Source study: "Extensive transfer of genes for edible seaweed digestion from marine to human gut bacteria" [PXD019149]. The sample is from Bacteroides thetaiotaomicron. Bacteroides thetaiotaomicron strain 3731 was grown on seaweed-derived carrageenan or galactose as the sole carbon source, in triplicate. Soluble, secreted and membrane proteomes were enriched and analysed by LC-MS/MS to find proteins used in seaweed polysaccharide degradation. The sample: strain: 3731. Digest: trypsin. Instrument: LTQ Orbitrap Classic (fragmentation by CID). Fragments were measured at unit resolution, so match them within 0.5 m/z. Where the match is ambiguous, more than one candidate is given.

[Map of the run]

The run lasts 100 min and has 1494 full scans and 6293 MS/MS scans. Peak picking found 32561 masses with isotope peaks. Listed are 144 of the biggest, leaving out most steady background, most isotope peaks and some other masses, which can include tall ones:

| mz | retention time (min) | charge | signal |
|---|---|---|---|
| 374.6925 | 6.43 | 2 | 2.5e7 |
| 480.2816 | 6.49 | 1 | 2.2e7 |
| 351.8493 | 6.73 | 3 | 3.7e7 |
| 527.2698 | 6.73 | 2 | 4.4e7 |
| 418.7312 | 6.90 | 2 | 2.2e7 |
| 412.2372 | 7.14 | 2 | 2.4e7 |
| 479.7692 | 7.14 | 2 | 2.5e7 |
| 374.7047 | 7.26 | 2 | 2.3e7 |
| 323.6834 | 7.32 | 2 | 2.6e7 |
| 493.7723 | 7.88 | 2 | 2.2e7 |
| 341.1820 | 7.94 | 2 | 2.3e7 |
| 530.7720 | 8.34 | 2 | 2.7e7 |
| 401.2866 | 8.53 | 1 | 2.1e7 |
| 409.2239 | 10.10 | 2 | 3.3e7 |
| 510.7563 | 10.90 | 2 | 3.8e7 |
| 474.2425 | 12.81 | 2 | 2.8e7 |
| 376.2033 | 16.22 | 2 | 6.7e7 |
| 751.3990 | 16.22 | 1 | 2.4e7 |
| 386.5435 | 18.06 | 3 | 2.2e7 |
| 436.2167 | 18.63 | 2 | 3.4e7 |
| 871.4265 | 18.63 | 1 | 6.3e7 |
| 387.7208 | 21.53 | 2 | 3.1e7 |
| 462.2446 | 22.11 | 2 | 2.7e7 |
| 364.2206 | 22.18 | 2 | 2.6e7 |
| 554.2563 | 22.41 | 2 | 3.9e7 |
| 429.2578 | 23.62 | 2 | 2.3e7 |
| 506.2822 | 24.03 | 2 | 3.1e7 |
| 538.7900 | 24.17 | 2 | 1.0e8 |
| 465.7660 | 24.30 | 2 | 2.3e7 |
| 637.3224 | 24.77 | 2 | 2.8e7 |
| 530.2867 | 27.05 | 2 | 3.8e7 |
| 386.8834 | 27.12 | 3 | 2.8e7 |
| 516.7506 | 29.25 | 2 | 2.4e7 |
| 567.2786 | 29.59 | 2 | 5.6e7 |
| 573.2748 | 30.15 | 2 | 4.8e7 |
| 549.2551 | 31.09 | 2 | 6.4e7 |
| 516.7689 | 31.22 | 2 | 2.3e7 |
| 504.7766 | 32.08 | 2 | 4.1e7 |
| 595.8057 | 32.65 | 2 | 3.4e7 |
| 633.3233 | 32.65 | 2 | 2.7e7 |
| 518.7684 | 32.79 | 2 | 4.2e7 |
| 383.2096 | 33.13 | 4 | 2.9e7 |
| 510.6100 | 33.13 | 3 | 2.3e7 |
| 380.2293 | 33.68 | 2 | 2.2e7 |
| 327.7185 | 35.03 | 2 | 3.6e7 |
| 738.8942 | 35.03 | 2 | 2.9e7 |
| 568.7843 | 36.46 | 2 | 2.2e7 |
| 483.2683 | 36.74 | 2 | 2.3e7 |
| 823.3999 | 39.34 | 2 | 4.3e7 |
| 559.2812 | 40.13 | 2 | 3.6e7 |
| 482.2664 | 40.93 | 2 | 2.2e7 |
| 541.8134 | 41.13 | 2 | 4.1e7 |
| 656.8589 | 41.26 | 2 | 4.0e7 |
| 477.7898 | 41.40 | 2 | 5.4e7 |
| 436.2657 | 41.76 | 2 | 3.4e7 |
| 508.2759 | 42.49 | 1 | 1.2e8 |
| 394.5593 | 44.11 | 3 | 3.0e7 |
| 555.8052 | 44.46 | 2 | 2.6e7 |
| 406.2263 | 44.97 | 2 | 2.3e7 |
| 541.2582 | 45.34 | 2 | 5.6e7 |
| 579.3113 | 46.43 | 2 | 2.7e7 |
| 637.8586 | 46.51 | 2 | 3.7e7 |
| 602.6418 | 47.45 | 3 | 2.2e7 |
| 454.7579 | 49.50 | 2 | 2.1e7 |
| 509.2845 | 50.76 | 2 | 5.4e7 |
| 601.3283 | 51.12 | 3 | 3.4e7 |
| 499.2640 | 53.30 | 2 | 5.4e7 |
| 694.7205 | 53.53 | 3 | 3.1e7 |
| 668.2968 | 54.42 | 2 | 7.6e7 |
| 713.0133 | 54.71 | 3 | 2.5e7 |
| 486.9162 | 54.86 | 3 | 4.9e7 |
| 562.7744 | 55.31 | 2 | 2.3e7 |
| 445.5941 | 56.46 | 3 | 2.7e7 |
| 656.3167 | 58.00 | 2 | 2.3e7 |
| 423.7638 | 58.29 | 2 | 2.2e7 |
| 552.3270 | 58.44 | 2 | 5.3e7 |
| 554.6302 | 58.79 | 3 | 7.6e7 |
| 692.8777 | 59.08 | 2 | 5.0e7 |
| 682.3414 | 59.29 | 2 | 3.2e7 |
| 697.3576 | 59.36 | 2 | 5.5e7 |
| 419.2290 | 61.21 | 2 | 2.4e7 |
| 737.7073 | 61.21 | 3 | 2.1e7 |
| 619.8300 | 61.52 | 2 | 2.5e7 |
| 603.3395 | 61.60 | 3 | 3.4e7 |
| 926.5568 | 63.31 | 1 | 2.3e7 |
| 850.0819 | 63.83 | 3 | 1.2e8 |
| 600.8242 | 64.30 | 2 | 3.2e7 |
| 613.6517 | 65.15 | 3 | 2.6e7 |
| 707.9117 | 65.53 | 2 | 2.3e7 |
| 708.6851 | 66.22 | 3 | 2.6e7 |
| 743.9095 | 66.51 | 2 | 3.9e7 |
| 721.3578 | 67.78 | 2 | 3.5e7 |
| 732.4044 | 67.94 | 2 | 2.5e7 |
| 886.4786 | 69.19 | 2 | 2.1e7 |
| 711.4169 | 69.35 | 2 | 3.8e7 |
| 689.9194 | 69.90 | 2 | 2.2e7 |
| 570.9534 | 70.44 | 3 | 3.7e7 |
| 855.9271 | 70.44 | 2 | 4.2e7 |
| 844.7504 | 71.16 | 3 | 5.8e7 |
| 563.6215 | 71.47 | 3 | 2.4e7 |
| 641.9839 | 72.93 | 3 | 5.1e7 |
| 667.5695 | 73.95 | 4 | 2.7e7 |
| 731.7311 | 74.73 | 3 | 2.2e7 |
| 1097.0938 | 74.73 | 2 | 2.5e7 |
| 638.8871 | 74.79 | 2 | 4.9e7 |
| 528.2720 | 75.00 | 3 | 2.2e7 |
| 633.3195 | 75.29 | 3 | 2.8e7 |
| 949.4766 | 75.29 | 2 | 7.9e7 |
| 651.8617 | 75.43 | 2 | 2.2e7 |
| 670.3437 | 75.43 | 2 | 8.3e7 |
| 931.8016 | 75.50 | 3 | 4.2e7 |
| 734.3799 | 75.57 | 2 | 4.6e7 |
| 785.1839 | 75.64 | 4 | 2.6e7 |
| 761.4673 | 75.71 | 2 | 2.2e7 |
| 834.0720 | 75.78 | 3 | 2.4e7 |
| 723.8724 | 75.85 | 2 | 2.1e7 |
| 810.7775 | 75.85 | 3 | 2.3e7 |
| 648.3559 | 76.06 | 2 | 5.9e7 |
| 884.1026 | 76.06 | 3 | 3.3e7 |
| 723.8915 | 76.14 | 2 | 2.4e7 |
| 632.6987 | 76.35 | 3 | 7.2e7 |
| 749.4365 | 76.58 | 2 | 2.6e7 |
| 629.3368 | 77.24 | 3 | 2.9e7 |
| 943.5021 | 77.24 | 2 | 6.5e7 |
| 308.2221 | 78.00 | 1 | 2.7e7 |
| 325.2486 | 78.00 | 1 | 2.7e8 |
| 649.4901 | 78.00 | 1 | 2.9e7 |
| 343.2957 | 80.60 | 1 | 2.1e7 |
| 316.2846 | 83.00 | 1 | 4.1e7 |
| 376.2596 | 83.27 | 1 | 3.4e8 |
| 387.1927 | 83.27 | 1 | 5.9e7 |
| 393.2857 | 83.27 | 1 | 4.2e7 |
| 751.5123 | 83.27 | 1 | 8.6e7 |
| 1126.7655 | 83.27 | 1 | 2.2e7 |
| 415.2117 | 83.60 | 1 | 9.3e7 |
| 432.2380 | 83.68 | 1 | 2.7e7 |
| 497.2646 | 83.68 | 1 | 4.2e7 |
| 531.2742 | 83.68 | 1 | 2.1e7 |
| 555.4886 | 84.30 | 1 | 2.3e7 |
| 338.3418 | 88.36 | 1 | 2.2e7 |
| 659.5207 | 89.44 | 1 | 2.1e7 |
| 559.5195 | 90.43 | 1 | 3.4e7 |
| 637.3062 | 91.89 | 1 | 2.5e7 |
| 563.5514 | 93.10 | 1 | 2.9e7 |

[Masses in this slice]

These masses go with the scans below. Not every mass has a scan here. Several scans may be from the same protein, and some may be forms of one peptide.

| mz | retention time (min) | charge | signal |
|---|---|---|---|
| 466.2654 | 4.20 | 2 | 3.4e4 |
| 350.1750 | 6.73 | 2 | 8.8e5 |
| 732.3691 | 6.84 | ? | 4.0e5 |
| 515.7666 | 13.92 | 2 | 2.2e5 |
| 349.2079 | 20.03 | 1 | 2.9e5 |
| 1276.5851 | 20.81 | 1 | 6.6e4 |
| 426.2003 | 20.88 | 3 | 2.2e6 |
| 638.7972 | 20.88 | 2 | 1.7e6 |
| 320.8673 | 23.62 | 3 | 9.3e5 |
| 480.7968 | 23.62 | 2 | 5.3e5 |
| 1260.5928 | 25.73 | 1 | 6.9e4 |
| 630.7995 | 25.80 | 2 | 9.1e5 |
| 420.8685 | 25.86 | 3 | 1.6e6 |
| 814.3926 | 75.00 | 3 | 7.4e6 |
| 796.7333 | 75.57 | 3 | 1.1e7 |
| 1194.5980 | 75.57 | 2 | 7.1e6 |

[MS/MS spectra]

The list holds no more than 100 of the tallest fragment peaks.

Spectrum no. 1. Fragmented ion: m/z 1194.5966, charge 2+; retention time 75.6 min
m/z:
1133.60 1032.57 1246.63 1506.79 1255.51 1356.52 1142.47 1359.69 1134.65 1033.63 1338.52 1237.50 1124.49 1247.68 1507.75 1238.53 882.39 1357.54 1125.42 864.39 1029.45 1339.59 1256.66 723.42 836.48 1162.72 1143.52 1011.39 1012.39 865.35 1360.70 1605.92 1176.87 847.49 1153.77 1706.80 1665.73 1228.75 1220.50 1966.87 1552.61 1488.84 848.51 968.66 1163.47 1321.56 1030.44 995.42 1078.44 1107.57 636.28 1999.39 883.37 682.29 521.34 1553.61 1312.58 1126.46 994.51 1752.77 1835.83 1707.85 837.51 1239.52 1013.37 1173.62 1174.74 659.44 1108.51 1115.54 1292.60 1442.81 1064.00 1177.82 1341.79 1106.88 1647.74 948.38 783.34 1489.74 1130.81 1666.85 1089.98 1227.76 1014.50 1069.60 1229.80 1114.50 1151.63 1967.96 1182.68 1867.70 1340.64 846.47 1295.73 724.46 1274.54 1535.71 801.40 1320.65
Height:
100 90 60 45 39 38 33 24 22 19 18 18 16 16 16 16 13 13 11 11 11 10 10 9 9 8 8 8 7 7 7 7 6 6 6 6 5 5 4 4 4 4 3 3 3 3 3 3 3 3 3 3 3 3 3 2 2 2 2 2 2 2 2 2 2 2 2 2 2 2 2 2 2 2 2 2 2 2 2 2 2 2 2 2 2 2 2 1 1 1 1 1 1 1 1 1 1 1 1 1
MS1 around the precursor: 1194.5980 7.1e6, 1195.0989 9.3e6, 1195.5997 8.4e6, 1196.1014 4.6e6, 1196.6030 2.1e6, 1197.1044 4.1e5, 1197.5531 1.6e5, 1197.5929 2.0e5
Suggested sequence: M(+15.99)NQYETVFILTPVLSDVQM(+15.99)K, 99%
Annotation: y4+ at 521.34; y5+ at 636.28; b5+ at 682.29; y6+ at 723.42; y6+ 13C at 724.46; y7+ at 836.48; y7+ 13C at 837.51; b7-H2O+ at 864.39; b7+ at 882.39; b7+ 13C at 883.37; b8-H2O+ at 1011.39; b8+ at 1029.45; b8+ 13C at 1030.44; y9+ at 1032.57; y9+ 13C at 1033.63; b9-H2O+ at 1124.49; y10+ at 1133.60; y10+ 13C at 1134.65; b9+ at 1142.47; b9+ 13C at 1143.52; y11-H2O+ at 1228.75; y11-H2O+ 13C at 1229.80; b10-H2O+ at 1237.50; y11+ at 1246.63; y11+ 13C at 1247.68; b10+ at 1255.51; b10+ 13C at 1256.66; b11-H2O+ at 1338.52; b11+ at 1356.52; b11+ 13C at 1357.54; y12+ at 1359.69; y12+ 13C at 1360.70; y13-H2O+ at 1488.84; y13+ at 1506.79; y13+ 13C at 1507.75; b13+ at 1552.61; b13+ 13C at 1553.61; y14+ at 1605.92; b14+ at 1665.73; b14+ 13C at 1666.85; y15+ at 1706.80; y15+ 13C at 1707.85; b15+ at 1752.77; y16+ at 1835.83; b17+ at 1966.87; b17+ 13C at 1967.96

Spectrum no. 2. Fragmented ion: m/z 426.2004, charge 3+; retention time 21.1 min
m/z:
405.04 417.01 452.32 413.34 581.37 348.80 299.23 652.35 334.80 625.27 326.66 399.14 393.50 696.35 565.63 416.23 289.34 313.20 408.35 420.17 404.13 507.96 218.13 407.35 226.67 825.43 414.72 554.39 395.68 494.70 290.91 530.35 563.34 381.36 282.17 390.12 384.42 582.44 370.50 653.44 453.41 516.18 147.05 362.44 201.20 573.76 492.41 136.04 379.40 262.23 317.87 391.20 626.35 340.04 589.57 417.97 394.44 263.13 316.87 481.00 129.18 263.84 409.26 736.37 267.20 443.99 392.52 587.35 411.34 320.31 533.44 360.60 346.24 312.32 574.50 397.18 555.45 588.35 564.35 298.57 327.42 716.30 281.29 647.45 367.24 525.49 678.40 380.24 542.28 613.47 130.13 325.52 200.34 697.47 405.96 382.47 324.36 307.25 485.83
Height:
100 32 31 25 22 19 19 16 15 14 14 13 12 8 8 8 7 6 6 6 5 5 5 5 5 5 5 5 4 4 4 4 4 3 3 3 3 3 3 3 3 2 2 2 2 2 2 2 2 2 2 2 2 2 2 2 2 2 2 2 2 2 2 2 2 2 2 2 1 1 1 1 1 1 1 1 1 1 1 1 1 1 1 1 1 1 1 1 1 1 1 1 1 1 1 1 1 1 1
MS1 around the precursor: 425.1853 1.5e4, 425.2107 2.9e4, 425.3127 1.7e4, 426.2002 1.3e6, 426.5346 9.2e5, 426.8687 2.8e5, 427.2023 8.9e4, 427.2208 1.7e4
Suggested sequence: M(+15.99)DKYAAEYAAK, 99%
Annotation: immonium Y at 136.04; y2-NH3+ at 201.20; y2+ at 218.13; y4++ at 226.67; y3+ at 289.34; b5++ at 313.20; y6++ at 326.66; b6++ at 348.80; b7++ at 413.34; y4+ at 452.32; y4+ 13C at 453.41; b8++ at 494.70; y9++ at 507.96; b9++ at 530.35; b4+ at 554.39; b4+ 13C at 555.45; y5-H2O+ at 563.34; y5-H2O+ 13C at 564.35; y10++ or b10++ at 565.63; y5+ at 581.37; y5+ 13C at 582.44; b5+ at 625.27; b5+ 13C at 626.35; y6+ at 652.35; y6+ 13C at 653.44; b6+ at 696.35; b6+ 13C at 697.47; b7+ at 825.43

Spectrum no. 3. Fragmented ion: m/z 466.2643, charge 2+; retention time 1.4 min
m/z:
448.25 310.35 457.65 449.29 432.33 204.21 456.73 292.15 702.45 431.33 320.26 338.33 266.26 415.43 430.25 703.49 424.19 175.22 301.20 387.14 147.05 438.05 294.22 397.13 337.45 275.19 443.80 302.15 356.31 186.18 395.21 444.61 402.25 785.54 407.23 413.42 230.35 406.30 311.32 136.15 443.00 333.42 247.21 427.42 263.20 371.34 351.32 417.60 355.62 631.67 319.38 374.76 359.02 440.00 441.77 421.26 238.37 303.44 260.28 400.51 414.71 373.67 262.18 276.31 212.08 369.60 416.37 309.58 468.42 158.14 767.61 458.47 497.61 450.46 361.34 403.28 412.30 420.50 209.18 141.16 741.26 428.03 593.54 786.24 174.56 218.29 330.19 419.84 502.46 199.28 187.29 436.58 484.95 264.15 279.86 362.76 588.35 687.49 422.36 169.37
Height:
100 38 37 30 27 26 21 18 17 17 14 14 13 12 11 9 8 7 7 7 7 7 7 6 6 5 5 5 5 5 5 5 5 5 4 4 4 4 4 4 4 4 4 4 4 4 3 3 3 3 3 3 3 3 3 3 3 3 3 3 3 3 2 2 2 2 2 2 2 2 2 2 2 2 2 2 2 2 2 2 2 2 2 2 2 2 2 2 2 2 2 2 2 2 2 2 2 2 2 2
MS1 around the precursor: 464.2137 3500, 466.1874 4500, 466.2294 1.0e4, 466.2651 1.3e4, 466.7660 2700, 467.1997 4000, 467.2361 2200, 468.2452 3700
Suggested sequence: TKAEQVQK, 98%
Annotation: y1+ at 147.05; b2-H2O+ at 212.08; y2+ at 275.19; b3+ at 301.20; b4-H2O+ at 412.30; b4+ at 430.25; prec-H2O++ at 457.65; y6+ at 702.45; y6+ 13C at 703.49; b7+ at 785.54

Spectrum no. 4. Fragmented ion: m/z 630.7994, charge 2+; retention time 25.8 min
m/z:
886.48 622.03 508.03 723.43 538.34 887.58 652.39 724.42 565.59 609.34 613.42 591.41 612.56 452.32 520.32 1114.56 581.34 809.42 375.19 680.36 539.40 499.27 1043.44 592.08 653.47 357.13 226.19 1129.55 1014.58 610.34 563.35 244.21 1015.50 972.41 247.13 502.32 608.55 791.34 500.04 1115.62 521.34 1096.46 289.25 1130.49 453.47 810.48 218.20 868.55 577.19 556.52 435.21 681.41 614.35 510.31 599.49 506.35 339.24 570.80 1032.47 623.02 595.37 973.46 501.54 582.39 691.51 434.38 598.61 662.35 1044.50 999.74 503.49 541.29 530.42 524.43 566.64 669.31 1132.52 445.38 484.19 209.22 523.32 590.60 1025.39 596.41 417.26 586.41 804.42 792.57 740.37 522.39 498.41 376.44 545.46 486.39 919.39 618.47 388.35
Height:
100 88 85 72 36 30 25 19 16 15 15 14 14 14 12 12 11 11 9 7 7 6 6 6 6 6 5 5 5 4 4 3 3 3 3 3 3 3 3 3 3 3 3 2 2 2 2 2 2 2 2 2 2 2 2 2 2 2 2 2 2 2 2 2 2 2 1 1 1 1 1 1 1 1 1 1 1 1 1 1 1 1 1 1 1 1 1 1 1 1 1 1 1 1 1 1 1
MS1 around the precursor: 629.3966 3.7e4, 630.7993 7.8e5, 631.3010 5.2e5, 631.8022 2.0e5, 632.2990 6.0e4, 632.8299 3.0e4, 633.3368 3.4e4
Compared with scan 2, this peptide measures about 16.00 Da lighter. Shared peaks include scan 2's y2+, y3+, y4+, y5+, y6+ and y9++. Shifted by that mass: that scan's b4+ to 538.34, b5+ to 609.34, b6+ to 680.36, b7+ to 809.42.
Suggested sequence: MDKYAAEYAAK, 99%
Annotation: y2+ at 218.20; b2+ at 247.13; y3+ at 289.25; b3-H2O+ at 357.13; b3+ at 375.19; y4+ at 452.32; y4+ 13C at 453.47; y9++ at 508.03; b4-H2O+ at 520.32; b4+ at 538.34; b4+ 13C at 539.40; y5-H2O+ at 563.35; y10++ at 565.59; y5+ at 581.34; y5+ 13C at 582.39; b5-H2O+ at 591.41; b5+ at 609.34; b5+ 13C at 610.34; prec-H2O++ at 622.03; y6+ at 652.39; y6+ 13C at 653.47; b6+ at 680.36; b6+ 13C at 681.41; y7+ at 723.43; y7+ 13C at 724.42; b7-H2O+ at 791.34; b7+ at 809.42; b7+ 13C at 810.48; y8-H2O+ at 868.55; y8+ at 886.48; y8+ 13C at 887.58; b8+ at 972.41; b8+ 13C at 973.46; y9+ at 1014.58; b9+ at 1043.44; b9+ 13C at 1044.50; b10-H2O+ at 1096.46; b10+ at 1114.56; b10+ 13C at 1115.62; y10+ at 1129.55; y10+ 13C at 1130.49

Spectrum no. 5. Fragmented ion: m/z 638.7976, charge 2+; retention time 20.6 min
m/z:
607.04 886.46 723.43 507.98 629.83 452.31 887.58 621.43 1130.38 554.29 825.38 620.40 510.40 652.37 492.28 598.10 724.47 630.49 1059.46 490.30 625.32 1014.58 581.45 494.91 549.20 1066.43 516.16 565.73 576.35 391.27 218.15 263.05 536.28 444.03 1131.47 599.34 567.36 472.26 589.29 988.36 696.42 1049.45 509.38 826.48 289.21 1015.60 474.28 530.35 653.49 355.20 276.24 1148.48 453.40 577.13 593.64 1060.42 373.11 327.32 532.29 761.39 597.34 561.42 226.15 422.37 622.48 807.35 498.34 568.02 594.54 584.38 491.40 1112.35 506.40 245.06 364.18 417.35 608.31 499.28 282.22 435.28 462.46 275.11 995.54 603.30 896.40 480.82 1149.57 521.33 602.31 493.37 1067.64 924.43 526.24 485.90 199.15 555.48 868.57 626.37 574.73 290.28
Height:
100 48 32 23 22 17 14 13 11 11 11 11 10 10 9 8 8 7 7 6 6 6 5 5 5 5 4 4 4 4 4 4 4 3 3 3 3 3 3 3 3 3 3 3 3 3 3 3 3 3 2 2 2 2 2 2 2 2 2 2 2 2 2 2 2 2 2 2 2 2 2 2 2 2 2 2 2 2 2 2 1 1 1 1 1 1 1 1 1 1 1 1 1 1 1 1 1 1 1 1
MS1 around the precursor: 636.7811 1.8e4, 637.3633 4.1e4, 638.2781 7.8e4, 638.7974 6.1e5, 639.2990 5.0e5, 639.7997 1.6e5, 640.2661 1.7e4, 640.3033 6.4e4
Same neutral mass as scan 2, at another charge and at about the same time. The peaks in common include that scan's b6+, b7+, y2+, y3+, y4+, y5+, y6+ and y9++.
Suggested sequence: M(+15.99)DKYAAEYAAK, 99%
Annotation: y2+ at 218.15; b2+ at 263.05; y3+ at 289.21; b3-H2O+ at 373.11; b3+ at 391.27; y4+ at 452.31; y4+ 13C at 453.40; y9++ at 507.98; b4-H2O+ at 536.28; b4+ at 554.29; b4+ 13C at 555.48; y5+ at 581.45; b5+ at 625.32; b5+ 13C at 626.37; prec-H2O++ at 629.83; y6+ at 652.37; y6+ 13C at 653.49; b6+ at 696.42; y7+ at 723.43; y7+ 13C at 724.47; b7+ at 825.38; b7+ 13C at 826.48; y8+ at 886.46; y8+ 13C at 887.58; b8+ at 988.36; y9+ at 1014.58; y9+ 13C at 1015.60; b9+ at 1059.46; b9+ 13C at 1060.42; b10+ at 1130.38; b10+ 13C at 1131.47

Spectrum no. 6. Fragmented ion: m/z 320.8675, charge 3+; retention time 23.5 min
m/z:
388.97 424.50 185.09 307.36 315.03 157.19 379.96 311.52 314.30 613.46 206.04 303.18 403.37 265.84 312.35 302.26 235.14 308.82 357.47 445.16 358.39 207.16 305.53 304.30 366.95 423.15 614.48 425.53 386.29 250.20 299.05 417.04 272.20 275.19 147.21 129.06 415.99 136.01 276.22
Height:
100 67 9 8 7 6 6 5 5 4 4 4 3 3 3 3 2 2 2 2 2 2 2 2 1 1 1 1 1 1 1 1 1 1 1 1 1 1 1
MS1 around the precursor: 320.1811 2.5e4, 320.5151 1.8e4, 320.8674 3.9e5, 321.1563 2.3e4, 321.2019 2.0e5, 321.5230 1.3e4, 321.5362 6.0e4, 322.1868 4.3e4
Suggested sequence: LAYPIQKK, 95%
Annotation: a2+ at 157.19; b2+ at 185.09; y5++ at 307.36; prec-H2O+++ at 315.03; y6++ at 388.97; y3+ at 403.37; y7++ at 424.50; b4+ at 445.16; y5+ at 613.46; y5+ 13C at 614.48

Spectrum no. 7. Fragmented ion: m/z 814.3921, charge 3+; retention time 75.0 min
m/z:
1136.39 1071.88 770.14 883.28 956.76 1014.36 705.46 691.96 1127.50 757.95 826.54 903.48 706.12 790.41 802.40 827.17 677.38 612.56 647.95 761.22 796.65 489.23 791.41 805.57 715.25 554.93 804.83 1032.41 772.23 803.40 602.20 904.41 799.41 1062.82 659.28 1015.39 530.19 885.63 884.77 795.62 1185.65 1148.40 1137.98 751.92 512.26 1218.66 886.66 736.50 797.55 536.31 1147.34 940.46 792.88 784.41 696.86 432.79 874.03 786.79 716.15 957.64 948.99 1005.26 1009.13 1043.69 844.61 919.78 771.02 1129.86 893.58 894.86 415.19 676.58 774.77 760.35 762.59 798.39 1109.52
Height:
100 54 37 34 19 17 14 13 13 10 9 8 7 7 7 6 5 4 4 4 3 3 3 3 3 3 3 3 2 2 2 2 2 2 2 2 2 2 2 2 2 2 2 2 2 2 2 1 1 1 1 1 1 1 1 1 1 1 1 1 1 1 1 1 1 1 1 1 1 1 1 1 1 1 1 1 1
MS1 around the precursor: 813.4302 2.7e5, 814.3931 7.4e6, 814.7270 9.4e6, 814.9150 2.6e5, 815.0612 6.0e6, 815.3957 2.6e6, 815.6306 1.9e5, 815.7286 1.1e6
Suggested sequence: GLEDDFLLEDADDEKTVEFIK, 99%
Annotation: y9++ at 554.93; y10++ at 612.56; y11++ at 647.95; b6+ at 677.38; y12++ at 705.46; y19+++ at 757.95; y13++ at 770.14; b7+ at 790.41; b7+ 13C at 791.41; y14++ at 826.54; y15++ at 883.28; b8+ at 903.48; b8+ 13C at 904.41; y16++ at 956.76; y17++ at 1014.36; b9+ at 1032.41; y18++ at 1071.88; y19-NH3++ or y19-H2O++ at 1127.50; y19++ at 1136.39

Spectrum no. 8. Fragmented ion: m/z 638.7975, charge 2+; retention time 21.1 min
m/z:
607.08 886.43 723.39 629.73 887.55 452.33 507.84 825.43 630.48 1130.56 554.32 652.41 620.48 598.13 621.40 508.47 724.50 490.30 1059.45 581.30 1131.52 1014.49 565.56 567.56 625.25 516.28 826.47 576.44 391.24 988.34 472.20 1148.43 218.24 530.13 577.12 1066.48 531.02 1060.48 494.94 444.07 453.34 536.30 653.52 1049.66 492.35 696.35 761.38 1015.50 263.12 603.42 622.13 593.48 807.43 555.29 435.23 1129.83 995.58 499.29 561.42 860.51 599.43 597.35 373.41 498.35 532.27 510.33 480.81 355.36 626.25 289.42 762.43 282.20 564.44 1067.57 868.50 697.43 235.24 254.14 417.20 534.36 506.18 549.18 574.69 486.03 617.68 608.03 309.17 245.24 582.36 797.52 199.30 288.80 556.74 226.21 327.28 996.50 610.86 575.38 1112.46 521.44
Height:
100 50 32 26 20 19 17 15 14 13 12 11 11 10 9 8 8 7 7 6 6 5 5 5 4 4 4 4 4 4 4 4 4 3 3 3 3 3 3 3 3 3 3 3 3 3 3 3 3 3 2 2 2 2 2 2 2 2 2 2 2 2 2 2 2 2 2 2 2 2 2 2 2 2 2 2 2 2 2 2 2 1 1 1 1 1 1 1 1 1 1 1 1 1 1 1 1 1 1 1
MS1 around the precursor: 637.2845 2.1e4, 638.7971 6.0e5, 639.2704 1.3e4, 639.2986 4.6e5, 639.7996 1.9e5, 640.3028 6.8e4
Same precursor as scan 5. Recurring here: scan 5's y2+, y4+, y5+, y6+, y7+, y8+, y9+ and y9++.
Suggested sequence: M(+15.99)DKYAAEYAAK, 99%
Annotation: y2+ at 218.24; b2+ at 263.12; b3+ at 391.24; y4+ at 452.33; y4+ 13C at 453.34; y9++ at 507.84; b4-H2O+ at 536.30; b4+ at 554.32; b4+ 13C at 555.29; y5+ at 581.30; y5+ 13C at 582.36; b5-H2O+ at 607.08; b5-H2O+ 13C at 608.03; b5+ at 625.25; b5+ 13C at 626.25; prec-H2O++ at 629.73; y6+ at 652.41; y6+ 13C at 653.52; b6+ at 696.35; y7+ at 723.39; y7+ 13C at 724.50; b7-H2O+ at 807.43; b7+ at 825.43; b7+ 13C at 826.47; y8+ at 886.43; y8+ 13C at 887.55; b8+ at 988.34; y9+ at 1014.49; y9+ 13C at 1015.50; b9+ at 1059.45; b9+ 13C at 1060.48; b10+ at 1130.56; b10+ 13C at 1131.52

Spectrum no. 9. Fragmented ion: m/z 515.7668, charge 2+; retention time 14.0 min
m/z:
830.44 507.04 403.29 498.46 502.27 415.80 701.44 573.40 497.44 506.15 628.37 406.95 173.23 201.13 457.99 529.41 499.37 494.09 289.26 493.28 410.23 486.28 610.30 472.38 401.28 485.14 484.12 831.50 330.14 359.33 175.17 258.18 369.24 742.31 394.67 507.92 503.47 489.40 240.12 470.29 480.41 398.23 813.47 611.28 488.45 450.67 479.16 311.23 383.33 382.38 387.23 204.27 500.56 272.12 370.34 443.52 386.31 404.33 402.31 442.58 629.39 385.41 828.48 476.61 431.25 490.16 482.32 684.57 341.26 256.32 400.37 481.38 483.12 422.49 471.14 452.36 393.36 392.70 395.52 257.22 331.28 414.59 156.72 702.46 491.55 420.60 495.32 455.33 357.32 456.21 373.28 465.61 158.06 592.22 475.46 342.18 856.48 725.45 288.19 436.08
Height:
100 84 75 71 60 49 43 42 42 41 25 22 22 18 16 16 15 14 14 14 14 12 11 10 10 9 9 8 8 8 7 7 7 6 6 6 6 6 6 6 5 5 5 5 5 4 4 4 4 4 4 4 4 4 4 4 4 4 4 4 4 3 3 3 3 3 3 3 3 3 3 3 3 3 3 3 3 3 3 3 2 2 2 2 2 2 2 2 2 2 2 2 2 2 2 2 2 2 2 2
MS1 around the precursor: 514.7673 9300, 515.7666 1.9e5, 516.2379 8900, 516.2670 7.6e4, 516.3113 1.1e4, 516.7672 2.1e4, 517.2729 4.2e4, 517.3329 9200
Suggested sequence: TVEQAVNNR, 99%
Annotation: a2+ at 173.23; y1+ at 175.17; b2+ at 201.13; y2+ at 289.26; b3+ at 330.14; y3+ at 403.29; y3+ 13C at 404.33; y7-H2O++ at 406.95; y7++ at 415.80; y4+ at 502.27; y4+ 13C at 503.47; prec-H2O++ at 507.04; b5+ at 529.41; y5+ at 573.40; b6-H2O+ at 610.30; b6+ at 628.37; b6+ 13C at 629.39; y6+ at 701.44; y6+ 13C at 702.46; b7-NH3+ at 725.45; y7-NH3+ at 813.47; y7+ at 830.44; y7+ 13C at 831.50; b8+ at 856.48

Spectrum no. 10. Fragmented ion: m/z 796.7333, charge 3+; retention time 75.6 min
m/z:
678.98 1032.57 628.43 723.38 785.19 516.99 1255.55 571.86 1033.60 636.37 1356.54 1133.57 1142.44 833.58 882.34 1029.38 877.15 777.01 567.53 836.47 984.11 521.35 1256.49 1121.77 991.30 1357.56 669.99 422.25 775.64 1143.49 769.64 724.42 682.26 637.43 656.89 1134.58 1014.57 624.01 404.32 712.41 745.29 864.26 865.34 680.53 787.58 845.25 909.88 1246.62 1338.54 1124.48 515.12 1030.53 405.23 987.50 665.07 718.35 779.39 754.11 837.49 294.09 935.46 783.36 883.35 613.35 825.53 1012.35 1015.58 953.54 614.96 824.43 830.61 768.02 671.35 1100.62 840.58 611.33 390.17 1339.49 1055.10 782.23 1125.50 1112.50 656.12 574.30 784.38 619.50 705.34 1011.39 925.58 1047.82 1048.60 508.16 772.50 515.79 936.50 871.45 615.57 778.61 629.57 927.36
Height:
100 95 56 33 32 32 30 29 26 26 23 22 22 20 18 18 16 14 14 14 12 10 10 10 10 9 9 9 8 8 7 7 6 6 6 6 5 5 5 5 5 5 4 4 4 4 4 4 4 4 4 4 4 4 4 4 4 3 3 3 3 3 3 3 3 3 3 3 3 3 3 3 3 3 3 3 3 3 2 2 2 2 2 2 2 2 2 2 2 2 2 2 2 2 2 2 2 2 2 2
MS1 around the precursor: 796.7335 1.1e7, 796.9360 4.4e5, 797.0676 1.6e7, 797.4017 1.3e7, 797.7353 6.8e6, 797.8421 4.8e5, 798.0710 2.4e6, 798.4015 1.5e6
Same neutral mass as scan 1, in a different charge state and at about the same time. Shared peaks include that scan's b11+, y4+, y5+, y6+, y7+, y9+, y10+ and y11+.
Suggested sequence: M(+15.99)NQYETVFILTPVLSDVQM(+15.99)K, 99%
Annotation: y2+ at 294.09; b3+ at 390.17; y3+ at 422.25; y9++ at 516.99; y4+ at 521.35; y10++ at 567.53; b9++ at 571.86; y11++ at 624.01; b10++ at 628.43; y5+ at 636.37; y5+ 13C at 637.43; b11-H2O++ at 669.99; b11++ at 678.98; y12++ at 680.53; b5+ at 682.26; y6-H2O+ at 705.34; y6+ at 723.38; y6+ 13C at 724.42; y13++ at 754.11; b13++ at 777.01; b6+ at 783.36; b14++ at 833.58; y7+ at 836.47; y7+ 13C at 837.49; b15++ at 877.15; b7+ at 882.34; b7+ 13C at 883.35; y8+ at 935.46; y8+ 13C at 936.50; b17++ at 984.11; b8-H2O+ at 1011.39; b8+ at 1029.38; b8+ 13C at 1030.53; y9+ at 1032.57; y9+ 13C at 1033.60; b19++ at 1121.77; b9-H2O+ at 1124.48; y10+ at 1133.57; y10+ 13C at 1134.58; b9+ at 1142.44; b9+ 13C at 1143.49; y11+ at 1246.62; b10+ at 1255.55; b10+ 13C at 1256.49; b11+ at 1356.54; b11+ 13C at 1357.56

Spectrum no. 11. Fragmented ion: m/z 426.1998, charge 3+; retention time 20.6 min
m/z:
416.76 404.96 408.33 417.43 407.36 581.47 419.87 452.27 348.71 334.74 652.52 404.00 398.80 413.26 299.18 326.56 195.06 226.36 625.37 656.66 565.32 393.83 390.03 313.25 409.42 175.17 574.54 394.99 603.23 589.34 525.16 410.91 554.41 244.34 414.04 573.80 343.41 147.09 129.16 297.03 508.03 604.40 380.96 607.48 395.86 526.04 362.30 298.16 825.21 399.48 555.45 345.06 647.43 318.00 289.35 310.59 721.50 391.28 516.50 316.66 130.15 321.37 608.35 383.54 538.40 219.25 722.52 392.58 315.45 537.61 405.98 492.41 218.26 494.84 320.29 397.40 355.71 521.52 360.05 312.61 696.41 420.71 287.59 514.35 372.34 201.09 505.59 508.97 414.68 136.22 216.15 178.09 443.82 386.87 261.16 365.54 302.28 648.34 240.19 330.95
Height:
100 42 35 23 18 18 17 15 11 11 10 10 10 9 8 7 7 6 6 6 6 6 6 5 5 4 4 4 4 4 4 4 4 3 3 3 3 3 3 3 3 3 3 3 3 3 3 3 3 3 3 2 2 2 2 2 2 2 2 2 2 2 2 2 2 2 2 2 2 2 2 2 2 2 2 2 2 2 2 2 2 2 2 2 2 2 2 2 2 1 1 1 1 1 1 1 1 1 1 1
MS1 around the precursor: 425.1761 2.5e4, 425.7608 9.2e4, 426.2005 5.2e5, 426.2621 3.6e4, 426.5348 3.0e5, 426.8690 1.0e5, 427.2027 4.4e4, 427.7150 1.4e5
The same precursor as scan 2 and at about the same time. Shared peaks include that scan's b4+, b5+, b6++, b7++, y3+, y4+, y5+ and y6+.
Suggested sequence: M(+15.99)DKYAAEYAAK, 99%
Annotation: y3+ at 289.35; b6++ at 348.71; b7++ at 413.26; y4+ at 452.27; b4+ at 554.41; y5+ at 581.47; b5+ at 625.37; y6+ at 652.52

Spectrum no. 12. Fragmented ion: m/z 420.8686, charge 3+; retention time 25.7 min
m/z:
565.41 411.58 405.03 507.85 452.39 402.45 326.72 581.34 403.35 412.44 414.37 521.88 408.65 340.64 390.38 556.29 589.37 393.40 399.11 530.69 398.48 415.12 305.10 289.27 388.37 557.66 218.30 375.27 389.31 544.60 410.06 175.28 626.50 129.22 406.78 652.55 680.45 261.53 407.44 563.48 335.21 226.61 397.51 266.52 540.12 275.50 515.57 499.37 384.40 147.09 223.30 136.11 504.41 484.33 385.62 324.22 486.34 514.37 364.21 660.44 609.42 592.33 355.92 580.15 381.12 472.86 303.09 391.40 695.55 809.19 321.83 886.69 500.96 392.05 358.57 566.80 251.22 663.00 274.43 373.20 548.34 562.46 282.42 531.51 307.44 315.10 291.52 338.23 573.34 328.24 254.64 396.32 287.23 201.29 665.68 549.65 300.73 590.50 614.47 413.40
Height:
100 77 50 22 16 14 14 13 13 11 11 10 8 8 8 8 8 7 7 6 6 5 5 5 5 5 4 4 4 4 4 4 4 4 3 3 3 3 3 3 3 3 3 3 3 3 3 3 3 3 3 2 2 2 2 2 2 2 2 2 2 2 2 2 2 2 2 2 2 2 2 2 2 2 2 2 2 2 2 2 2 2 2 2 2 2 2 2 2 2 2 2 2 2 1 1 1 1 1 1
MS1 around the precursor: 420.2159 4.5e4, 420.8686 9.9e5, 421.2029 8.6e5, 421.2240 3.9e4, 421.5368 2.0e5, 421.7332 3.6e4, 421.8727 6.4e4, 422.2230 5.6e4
Same neutral mass as scan 4, at another charge and at about the same time. Recurring here: that scan's b5+, b6+, y2+, y3+, y4+, y5+, y9++ and y10++.
Suggested sequence: MDKYAAEYAAK, 99%
Annotation: immonium Y at 136.11; y1+ at 147.09; y2+ at 218.30; y3+ at 289.27; y6++ at 326.72; b6++ at 340.64; b3+ at 375.27; b7++ at 405.03; y4+ at 452.39; y9++ at 507.85; y10++ at 565.41; y5+ at 581.34; b5+ at 609.42; b6+ at 680.45

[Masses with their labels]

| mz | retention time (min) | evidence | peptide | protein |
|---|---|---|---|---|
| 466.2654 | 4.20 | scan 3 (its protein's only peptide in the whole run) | TKAEQVQK | tsf (rests on one peptide) |
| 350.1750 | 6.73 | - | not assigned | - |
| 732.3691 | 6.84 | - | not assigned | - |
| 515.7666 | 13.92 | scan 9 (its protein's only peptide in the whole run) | TVEQAVNNR | TonB-dependent receptor (A0A414HM78) (rests on one peptide) |
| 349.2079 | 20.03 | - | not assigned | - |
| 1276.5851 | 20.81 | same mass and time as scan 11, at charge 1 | M(+15.99)DKYAAEYAAK | rpsF |
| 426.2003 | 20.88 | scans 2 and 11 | M(+15.99)DKYAAEYAAK | rpsF |
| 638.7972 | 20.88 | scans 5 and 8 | M(+15.99)DKYAAEYAAK | rpsF |
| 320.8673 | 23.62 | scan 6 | LAYPIQKK | rpsF |
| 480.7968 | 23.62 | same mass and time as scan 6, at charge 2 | LAYPIQKK | rpsF |
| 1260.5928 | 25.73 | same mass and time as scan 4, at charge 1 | MDKYAAEYAAK | rpsF |
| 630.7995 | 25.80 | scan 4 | MDKYAAEYAAK | rpsF |
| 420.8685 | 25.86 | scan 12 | MDKYAAEYAAK | rpsF |
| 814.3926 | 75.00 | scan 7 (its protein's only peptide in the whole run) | GLEDDFLLEDADDEKTVEFIK | Uncharacterized protein (A0AA46UB15) (rests on one peptide) |
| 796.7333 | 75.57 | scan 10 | M(+15.99)NQYETVFILTPVLSDVQM(+15.99)K | rpsF |
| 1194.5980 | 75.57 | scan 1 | M(+15.99)NQYETVFILTPVLSDVQM(+15.99)K | rpsF |

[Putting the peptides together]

- Scans 1, 2, 4, 5, 6, 8, 10, 11 and 12: 3 peptides of Small ribosomal subunit protein bS6 (rpsF, Q8A5S5). These scans cover residues 1-20, 48-55 and 93-103 of its 114 residues.